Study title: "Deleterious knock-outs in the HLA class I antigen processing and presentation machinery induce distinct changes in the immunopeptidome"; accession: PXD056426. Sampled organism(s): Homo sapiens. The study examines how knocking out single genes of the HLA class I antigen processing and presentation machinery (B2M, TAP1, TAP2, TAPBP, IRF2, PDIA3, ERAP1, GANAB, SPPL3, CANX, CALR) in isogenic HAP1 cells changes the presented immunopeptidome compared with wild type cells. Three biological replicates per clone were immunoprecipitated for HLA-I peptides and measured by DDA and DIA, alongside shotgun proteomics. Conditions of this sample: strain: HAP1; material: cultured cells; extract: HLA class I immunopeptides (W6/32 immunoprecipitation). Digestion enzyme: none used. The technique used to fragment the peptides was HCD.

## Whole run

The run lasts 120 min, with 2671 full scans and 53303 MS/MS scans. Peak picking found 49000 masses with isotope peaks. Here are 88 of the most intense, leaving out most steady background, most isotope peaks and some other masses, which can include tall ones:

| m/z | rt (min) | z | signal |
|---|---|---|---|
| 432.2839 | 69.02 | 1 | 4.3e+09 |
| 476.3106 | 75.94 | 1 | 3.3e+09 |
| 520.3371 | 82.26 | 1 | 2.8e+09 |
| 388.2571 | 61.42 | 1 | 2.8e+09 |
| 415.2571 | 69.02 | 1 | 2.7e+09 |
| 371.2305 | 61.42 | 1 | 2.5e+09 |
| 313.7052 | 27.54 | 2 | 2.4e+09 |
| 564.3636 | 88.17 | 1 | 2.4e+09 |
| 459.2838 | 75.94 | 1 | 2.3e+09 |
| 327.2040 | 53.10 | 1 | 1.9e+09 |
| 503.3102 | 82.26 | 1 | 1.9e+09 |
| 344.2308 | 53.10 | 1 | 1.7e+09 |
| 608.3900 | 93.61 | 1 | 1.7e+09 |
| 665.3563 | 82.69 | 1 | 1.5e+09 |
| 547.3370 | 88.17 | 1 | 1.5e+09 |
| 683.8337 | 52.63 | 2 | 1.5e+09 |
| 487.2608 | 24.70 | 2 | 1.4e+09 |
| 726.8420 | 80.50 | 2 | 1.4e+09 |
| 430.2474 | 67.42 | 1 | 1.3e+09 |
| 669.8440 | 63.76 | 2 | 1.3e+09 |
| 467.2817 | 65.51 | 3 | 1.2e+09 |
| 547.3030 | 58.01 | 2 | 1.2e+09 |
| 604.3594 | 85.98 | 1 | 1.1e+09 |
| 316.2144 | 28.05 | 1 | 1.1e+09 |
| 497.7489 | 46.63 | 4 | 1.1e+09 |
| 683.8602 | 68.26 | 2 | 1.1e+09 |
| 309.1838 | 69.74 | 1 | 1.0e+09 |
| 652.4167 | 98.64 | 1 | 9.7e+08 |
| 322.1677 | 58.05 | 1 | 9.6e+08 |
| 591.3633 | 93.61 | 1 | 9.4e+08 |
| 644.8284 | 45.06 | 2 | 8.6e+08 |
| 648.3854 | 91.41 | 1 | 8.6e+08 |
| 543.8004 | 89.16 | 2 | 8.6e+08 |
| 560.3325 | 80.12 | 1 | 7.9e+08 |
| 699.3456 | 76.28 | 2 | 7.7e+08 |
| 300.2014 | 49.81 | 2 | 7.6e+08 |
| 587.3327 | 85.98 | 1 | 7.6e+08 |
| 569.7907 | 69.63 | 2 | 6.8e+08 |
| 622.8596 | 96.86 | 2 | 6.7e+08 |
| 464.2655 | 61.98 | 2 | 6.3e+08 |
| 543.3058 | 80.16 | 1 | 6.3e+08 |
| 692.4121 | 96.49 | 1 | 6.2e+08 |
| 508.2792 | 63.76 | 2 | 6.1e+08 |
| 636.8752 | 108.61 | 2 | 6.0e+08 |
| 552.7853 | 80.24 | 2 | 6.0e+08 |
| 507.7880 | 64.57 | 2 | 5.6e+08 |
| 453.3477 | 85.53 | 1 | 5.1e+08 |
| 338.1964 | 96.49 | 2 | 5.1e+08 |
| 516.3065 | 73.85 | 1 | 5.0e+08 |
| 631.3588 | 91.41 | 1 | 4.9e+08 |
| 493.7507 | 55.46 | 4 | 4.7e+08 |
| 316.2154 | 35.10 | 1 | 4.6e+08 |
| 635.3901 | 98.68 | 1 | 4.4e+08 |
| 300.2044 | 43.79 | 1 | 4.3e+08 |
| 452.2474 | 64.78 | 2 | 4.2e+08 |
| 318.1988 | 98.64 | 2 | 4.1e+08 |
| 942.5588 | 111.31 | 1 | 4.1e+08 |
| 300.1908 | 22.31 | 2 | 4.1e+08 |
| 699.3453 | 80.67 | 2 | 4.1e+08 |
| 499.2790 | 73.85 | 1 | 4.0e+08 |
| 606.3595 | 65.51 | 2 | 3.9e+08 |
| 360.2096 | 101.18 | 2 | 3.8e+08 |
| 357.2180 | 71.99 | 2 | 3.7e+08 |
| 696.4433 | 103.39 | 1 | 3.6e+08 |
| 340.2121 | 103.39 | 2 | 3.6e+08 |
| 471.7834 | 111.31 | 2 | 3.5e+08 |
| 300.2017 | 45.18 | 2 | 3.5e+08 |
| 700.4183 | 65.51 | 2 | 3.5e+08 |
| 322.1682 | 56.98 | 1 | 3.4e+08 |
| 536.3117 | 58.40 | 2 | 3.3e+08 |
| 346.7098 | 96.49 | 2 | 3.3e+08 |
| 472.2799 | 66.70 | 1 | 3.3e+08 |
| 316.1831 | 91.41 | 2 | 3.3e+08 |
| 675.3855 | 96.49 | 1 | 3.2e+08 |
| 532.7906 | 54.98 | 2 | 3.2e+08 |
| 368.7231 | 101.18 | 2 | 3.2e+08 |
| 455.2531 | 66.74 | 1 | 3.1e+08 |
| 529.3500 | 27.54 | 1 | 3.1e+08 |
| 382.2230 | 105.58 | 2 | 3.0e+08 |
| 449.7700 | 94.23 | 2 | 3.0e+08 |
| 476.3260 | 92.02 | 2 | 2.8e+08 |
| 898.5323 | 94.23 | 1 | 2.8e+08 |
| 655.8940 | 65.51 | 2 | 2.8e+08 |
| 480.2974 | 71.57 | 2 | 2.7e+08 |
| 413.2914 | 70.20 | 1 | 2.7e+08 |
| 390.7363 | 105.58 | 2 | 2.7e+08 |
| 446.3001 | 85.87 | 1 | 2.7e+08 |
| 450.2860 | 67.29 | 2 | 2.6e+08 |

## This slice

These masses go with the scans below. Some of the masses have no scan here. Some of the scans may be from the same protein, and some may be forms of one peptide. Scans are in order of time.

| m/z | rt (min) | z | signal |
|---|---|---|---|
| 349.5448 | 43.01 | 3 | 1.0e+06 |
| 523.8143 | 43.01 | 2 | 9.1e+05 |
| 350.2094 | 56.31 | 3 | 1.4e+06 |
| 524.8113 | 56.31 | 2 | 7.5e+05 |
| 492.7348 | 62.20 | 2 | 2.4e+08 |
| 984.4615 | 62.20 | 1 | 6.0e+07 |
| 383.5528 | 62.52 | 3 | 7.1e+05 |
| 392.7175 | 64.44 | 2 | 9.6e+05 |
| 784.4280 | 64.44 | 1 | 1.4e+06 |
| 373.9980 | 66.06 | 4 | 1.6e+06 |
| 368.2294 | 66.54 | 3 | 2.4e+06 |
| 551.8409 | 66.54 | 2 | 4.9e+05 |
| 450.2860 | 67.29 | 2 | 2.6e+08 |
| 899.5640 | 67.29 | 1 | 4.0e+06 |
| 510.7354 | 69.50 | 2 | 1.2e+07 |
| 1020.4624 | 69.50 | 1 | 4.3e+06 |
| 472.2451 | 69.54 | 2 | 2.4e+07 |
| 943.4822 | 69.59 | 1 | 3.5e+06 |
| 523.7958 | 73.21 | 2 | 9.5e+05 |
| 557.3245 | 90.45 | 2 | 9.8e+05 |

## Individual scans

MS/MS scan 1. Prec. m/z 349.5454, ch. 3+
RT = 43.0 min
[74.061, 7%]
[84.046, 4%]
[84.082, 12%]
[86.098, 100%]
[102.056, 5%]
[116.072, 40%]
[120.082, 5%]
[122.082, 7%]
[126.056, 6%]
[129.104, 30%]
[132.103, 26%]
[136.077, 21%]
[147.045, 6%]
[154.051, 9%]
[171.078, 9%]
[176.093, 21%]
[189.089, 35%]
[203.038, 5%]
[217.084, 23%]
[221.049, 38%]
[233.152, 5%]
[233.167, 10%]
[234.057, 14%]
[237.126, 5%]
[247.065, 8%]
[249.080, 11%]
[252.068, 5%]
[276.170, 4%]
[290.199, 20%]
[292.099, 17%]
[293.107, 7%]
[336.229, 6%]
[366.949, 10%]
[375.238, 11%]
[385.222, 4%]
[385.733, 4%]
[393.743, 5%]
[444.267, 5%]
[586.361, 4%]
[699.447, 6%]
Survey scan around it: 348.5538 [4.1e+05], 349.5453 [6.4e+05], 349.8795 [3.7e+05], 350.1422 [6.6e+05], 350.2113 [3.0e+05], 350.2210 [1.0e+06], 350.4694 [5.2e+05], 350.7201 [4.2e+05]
Identified fragments: y1 = 132.103; y2 = 233.152; b2 = 217.084; b5 = 586.361; y6-H2O = 699.447; a2 = 189.089; immonium T = 74.061; immonium E-H2O = 84.046; immonium K-NH3 = 84.082; immonium L/I = 86.098; immonium E = 102.056
Rank 1: SELKKEVTL
Reliability: 0.99

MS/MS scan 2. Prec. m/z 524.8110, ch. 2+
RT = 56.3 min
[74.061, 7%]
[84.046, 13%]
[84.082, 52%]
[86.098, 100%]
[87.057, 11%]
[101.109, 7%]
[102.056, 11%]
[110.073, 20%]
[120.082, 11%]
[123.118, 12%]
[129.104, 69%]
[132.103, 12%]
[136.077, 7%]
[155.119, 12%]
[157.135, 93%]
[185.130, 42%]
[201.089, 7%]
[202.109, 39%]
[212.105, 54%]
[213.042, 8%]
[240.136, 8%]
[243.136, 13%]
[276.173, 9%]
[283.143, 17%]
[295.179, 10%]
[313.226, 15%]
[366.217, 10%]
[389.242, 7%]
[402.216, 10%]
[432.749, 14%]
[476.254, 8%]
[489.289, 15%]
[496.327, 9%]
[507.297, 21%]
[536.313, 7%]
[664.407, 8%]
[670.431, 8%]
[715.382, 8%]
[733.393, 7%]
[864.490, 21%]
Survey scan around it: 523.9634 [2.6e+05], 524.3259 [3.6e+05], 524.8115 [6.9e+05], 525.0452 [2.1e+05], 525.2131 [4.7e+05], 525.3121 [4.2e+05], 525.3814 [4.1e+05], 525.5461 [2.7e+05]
Identified fragments: y1 = 132.103; y3 = 389.242; y4 = 536.313; y5 = 664.407; y7 = 864.490; y7(2+) = 432.749; y8(2+) = 489.289; b2 = 185.130; y2-H2O = 243.136; a2 = 157.135; int. AE = 201.089; int. KF = 276.173; int. AEKF = 476.254; immonium E-H2O = 84.046; immonium K-NH3 = 84.082; immonium L/I = 86.098; immonium K = 101.109; immonium E = 102.056; immonium F = 120.082
Rank 1: ALAEKFKEL
Reliability: 0.99

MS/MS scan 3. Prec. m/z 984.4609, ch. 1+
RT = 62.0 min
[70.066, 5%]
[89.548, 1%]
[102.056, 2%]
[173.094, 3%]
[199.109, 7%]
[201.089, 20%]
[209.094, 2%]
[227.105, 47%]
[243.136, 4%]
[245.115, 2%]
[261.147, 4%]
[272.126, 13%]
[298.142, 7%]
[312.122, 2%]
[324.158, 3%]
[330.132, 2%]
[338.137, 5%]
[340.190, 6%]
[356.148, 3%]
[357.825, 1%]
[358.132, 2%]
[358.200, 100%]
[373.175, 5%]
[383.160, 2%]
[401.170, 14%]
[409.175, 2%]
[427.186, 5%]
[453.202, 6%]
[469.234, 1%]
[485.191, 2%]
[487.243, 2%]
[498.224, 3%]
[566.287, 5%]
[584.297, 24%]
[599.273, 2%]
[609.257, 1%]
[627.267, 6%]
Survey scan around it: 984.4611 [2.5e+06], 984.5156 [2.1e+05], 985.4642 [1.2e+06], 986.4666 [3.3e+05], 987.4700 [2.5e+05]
Identified fragments: y2 = 261.147; y3 = 358.200; y4 = 487.243; y5 = 584.297; b2 = 201.089; b3 = 272.126; b4 = 401.170; b5 = 498.224; b6 = 627.267; y2-H2O = 243.136; y3-H2O = 340.190; y4-H2O = 469.234; y5-H2O = 566.287; b4-H2O = 383.160; b6-H2O = 609.257; a2 = 173.094; a4 = 373.175; a6 = 599.273; int. EP-CO = 199.109; int. EP-H2O = 209.094; int. EP = 227.105; int. AEP = 298.142; int. EAE-H2O = 312.122; int. PEP = 324.158; int. EAE = 330.132; int. EPE-H2O = 338.137; int. EPE = 356.148; int. EAEP = 427.186; int. EPEP = 453.202; immonium P = 70.066; immonium E = 102.056
Rank 1: AEAEPEPEL
Reliability: 0.99

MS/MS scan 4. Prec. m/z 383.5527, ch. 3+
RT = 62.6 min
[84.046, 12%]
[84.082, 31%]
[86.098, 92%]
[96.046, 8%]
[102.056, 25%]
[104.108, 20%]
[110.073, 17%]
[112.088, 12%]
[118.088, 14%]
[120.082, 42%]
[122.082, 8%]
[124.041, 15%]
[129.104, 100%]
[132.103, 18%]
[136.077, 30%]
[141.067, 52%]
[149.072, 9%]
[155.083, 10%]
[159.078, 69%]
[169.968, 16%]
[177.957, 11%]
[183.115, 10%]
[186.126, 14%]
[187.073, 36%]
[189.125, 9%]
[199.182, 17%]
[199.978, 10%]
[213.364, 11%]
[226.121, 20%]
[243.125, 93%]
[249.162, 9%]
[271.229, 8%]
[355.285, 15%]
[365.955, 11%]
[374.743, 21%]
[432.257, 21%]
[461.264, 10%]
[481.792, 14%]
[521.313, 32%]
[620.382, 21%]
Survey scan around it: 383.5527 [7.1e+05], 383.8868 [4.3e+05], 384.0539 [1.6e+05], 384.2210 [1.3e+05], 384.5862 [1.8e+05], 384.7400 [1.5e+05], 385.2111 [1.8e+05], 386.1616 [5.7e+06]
Identified fragments: y1 = 132.103; y2 = 189.125; y5 = 521.313; y6 = 620.382; y7(2+) = 374.743; y8(2+) = 432.257; y9(2+) = 481.792; b2 = 187.073; a2 = 159.078; immonium E-H2O = 84.046; immonium K-NH3 = 84.082; immonium L/I = 86.098; immonium E = 102.056; immonium F = 120.082
Rank 1: GEVDKVGKFGL
Reliability: 0.99

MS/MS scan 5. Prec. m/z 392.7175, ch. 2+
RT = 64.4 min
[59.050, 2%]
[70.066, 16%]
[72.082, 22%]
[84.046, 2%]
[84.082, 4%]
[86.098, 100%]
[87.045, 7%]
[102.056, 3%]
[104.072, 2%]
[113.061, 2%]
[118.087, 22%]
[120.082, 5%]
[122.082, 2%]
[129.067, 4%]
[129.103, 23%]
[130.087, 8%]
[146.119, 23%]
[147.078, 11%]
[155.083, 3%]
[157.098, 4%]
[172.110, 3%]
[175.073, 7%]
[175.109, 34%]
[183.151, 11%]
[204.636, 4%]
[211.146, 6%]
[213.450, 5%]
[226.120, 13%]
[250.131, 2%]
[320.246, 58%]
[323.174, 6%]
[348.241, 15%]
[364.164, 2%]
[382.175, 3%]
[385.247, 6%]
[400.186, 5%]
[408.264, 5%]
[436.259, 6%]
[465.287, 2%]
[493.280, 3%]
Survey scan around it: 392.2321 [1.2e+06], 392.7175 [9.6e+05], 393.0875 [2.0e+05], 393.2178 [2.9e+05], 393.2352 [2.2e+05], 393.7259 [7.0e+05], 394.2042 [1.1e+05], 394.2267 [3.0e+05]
Identified fragments: y1 = 118.087; y2 = 175.109; y4 = 385.247; b2 = 175.073; b5 = 400.186; y2-H2O = 157.098; b5-H2O = 382.175; a2 = 147.078; int. GA = 129.067; int. PG = 155.083; int. PI-CO = 183.151; int. PI = 211.146; int. PGA = 226.120; int. PGAP = 323.174; int. PGAPI = 436.259; int. PGAPIG = 493.280; immonium P = 70.066; immonium V = 72.082; immonium L/I = 86.098
Rank 1: SSPGAPIGV
Reliability: 0.99

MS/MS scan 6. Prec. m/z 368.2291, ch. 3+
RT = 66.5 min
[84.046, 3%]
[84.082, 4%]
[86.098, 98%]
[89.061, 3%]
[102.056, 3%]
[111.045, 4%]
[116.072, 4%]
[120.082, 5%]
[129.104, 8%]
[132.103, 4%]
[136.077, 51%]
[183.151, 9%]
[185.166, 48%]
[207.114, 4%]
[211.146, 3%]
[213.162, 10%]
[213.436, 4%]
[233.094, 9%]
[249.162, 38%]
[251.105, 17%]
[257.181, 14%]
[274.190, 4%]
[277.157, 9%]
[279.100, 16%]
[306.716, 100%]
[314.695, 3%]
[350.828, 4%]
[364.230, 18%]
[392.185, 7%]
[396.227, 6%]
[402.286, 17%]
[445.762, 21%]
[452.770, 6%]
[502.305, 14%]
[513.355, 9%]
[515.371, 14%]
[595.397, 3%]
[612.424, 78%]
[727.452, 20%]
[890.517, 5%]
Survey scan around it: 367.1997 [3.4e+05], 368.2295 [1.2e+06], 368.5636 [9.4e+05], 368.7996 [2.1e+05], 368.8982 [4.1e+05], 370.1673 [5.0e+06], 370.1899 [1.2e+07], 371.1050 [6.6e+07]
Identified fragments: y2 = 274.190; y3 = 402.286; y4 = 515.371; y5 = 612.424; y5(2+) = 306.716; y6 = 727.452; y6(2+) = 364.230; y7 = 890.517; y7(2+) = 445.762; y8(2+) = 502.305; b2 = 213.162; y5-NH3 = 595.397; a2 = 185.166; int. PL-CO = 183.151; int. PL = 211.146; int. LY-CO = 249.162; int. YD-CO = 251.105; int. LY = 277.157; int. YD = 279.100; int. LYD = 392.185; immonium K-NH3 = 84.082; immonium L/I = 86.098; immonium Y = 136.077
Rank 1: VLYDPLKRV
Reliability: 0.99

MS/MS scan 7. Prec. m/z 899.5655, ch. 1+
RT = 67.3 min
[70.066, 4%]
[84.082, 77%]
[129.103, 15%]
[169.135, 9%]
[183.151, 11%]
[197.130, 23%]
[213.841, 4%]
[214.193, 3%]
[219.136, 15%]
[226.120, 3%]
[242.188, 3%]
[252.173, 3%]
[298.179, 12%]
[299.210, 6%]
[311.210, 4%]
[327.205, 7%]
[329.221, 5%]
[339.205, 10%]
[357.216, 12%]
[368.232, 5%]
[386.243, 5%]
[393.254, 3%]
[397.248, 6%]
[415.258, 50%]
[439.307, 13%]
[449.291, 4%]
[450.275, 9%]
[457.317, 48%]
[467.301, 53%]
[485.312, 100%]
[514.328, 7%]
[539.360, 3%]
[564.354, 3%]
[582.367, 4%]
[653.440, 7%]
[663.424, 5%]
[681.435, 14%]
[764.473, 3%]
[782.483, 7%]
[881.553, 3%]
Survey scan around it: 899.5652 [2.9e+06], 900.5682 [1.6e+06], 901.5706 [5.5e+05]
Identified fragments: y2 = 219.136; y4 = 415.258; y5 = 514.328; b2 = 242.188; b3 = 299.210; b4 = 386.243; b5 = 485.312; b6 = 582.367; b7 = 681.435; b8 = 782.483; y4-H2O = 397.248; b4-H2O = 368.232; b5-H2O = 467.301; b6-H2O = 564.354; b7-H2O = 663.424; b8-H2O = 764.473; a2 = 214.193; a5 = 457.317; a7 = 653.440; prec-H2O = 881.553; int. VP-CO = 169.135; int. VP = 197.130; int. PVT = 298.179; int. LGSV = 357.216; immonium P = 70.066; immonium K-NH3 = 84.082
Rank 1: KLGSVPVTV
Reliability: 0.99

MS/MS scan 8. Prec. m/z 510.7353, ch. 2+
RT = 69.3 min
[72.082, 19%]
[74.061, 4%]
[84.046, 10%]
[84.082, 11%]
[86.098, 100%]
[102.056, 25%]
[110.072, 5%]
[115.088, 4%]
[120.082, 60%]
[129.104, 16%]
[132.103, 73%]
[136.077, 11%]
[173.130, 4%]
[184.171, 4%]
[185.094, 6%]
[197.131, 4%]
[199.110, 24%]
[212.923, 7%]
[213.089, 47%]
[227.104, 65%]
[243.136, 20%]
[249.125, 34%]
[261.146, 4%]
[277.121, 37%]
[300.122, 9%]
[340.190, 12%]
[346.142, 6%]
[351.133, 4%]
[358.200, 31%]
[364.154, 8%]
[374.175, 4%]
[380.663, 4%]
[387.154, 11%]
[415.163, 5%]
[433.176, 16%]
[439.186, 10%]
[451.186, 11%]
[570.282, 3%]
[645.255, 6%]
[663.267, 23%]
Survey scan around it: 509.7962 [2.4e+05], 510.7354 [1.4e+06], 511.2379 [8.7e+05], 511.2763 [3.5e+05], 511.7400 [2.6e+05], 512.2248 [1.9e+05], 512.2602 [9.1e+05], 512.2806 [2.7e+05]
Identified fragments: y1 = 132.103; y2 = 261.146; y3 = 358.200; y5 = 570.282; b2 = 277.121; b3 = 364.154; b4 = 451.186; b6 = 663.267; y2-H2O = 243.136; y3-H2O = 340.190; b3-H2O = 346.142; b4-H2O = 433.176; b6-H2O = 645.255; a2 = 249.125; int. SP = 185.094; int. PE-CO = 199.110; int. PD = 213.089; int. PE = 227.104; int. SPD = 300.122; int. SSPD = 387.154; int. PDPE = 439.186; immonium E-H2O = 84.046; immonium L/I = 86.098; immonium E = 102.056; immonium F = 120.082
Rank 1: FESSPDPEL
Reliability: 0.99

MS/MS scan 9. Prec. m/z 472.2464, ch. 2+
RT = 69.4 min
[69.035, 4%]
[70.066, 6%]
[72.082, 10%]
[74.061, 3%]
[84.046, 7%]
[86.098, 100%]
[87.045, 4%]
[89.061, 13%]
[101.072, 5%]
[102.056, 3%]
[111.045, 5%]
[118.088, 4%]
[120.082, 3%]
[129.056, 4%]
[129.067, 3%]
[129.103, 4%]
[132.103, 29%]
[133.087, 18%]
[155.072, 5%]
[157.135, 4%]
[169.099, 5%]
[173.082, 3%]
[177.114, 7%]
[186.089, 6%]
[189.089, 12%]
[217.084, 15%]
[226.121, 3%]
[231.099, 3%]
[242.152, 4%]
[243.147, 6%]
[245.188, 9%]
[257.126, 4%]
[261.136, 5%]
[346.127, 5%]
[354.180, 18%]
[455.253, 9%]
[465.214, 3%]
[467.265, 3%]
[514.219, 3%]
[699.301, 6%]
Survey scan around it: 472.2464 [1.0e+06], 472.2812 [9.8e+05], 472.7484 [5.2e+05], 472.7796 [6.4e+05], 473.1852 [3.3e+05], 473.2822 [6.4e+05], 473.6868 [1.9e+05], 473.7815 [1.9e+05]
Identified fragments: y1 = 132.103; y2 = 245.188; b2 = 217.084; b3 = 346.127; b5 = 514.219; b7 = 699.301; a2 = 189.089; int. AG = 129.067; int. PA = 169.099; int. GQ = 186.089; int. PAG = 226.121; int. QI = 242.152; int. AGQ = 257.126; int. PAGQ = 354.180; int. PAGQI = 467.265; immonium P = 70.066; immonium E-H2O = 84.046; immonium L/I = 86.098; immonium Q = 101.072; immonium E = 102.056
Rank 1: SEEPAGQIL
Reliability: 0.99

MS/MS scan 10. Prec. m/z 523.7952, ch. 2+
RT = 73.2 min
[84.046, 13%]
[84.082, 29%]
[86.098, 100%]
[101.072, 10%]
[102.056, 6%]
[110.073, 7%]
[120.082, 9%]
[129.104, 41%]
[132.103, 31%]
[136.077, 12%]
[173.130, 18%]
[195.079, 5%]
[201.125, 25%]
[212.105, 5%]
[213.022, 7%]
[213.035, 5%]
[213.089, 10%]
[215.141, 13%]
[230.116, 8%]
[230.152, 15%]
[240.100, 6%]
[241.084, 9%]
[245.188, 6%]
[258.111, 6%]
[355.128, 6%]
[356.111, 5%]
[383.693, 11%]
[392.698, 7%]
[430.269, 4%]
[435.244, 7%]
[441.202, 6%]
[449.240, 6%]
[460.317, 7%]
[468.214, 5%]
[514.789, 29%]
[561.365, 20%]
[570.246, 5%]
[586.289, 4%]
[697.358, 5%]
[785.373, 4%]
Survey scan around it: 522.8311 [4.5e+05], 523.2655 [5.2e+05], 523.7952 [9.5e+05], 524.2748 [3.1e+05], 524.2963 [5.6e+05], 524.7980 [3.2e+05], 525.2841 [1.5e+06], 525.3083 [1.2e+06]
Identified fragments: y1 = 132.103; y2 = 245.188; y4 = 460.317; y5 = 561.365; b2 = 258.111; b2-H2O = 240.100; b2-NH3 = 241.084; b3-H2O = 355.128; b3-NH3 = 356.111; b4-H2O = 468.214; b5-NH3 = 570.246; b6-H2O = 697.358; b7-NH3 = 785.373; b7-H2O(2+) = 392.698; b8-H2O(2+) = 449.240; a1 = 101.072; a2 = 230.116; prec-H2O(2+) = 514.789; int. SL-CO = 173.130; int. SL = 201.125; int. IT = 215.141; int. TK = 230.152; int. ITKS = 430.269; immonium E-H2O = 84.046; immonium K-NH3 = 84.082; immonium L/I = 86.098; immonium E = 102.056
Rank 1: QEDITKSLL
Reliability: 0.99

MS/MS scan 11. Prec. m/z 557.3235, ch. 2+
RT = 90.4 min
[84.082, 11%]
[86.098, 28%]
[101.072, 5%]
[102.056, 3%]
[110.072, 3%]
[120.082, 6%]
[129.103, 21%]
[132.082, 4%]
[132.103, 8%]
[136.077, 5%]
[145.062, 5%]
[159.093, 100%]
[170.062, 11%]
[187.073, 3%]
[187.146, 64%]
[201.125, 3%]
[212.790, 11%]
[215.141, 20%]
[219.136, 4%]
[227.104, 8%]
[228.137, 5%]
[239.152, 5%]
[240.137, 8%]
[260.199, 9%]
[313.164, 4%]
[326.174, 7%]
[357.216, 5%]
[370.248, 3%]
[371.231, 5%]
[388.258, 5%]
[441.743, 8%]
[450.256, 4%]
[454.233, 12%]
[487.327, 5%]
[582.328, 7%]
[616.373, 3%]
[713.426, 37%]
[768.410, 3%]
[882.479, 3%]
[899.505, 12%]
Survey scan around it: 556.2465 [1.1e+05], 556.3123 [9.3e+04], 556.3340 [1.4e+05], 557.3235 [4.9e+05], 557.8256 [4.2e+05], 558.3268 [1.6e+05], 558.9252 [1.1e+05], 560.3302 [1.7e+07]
Identified fragments: y1 = 132.103; y2 = 260.199; y3 = 388.258; y4 = 487.327; y5 = 616.373; y6 = 713.426; y6(2+) = 357.216; y7 = 899.505; y7(2+) = 450.256; b2 = 215.141; y3-H2O = 370.248; y3-NH3 = 371.231; y7-NH3 = 882.479; y7-NH3(2+) = 441.743; a2 = 187.146; int. PE = 227.104; int. VQ = 228.137; int. PEV = 326.174; int. PEVQ = 454.233; int. PEVQK = 582.328; immonium K-NH3 = 84.082; immonium L/I = 86.098; immonium Q = 101.072; immonium E = 102.056; immonium W = 159.093
Rank 1: TLWPEVQKL
Reliability: 0.99

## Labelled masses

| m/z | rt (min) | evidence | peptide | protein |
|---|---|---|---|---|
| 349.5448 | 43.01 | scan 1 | SELKKEVTL | NUP160 |
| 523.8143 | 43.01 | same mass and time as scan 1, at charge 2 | SELKKEVTL | NUP160 |
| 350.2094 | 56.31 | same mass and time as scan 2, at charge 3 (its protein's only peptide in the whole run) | ALAEKFKEL | RRP36 (rests on one peptide) |
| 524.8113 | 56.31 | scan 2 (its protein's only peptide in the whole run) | ALAEKFKEL | RRP36 (rests on one peptide) |
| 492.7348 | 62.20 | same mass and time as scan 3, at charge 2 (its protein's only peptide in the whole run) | AEAEPEPEL | P3H4 (or a close relative) (rests on one peptide) |
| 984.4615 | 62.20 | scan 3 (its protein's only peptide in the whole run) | AEAEPEPEL | P3H4 (or a close relative) (rests on one peptide) |
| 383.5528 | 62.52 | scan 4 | GEVDKVGKFGL | SACS |
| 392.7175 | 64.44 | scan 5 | SSPGAPIGV | TCAF1 |
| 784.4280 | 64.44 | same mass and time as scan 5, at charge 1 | SSPGAPIGV | TCAF1 |
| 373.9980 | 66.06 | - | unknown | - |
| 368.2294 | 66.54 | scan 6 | VLYDPLKRV | ELP2 |
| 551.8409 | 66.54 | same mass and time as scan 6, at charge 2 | VLYDPLKRV | ELP2 |
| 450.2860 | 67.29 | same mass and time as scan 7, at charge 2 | KLGSVPVTV | TCAF1 |
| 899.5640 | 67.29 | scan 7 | KLGSVPVTV | TCAF1 |
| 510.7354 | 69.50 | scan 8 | FESSPDPEL | SRRM2 |
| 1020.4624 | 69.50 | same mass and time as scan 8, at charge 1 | FESSPDPEL | SRRM2 |
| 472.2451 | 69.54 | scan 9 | SEEPAGQIL | SRRM2 |
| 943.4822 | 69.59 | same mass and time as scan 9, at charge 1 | SEEPAGQIL | SRRM2 |
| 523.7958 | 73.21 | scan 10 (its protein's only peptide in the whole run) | QEDITKSLL | IMPA1 (rests on one peptide) |
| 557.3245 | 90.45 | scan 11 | TLWPEVQKL | ELP2 |

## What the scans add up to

- Scans 5 and 7: 2 peptides of TRPM8 channel-associated factor 1 (TCAF1, Q9Y4C2). These scans cover residues 86-94 and 623-631 of its 921 residues.
- Scans 6 and 11: 2 peptides of Elongator complex protein 2 (ELP2, Q6IA86). These scans cover residues 41-49 and 555-563 of its 826 residues.
- Scans 8 and 9: 2 peptides of Serine/arginine repetitive matrix protein 2 (SRRM2, Q9UQ35). These scans cover residues 873-881 and 1245-1253 of its 2752 residues.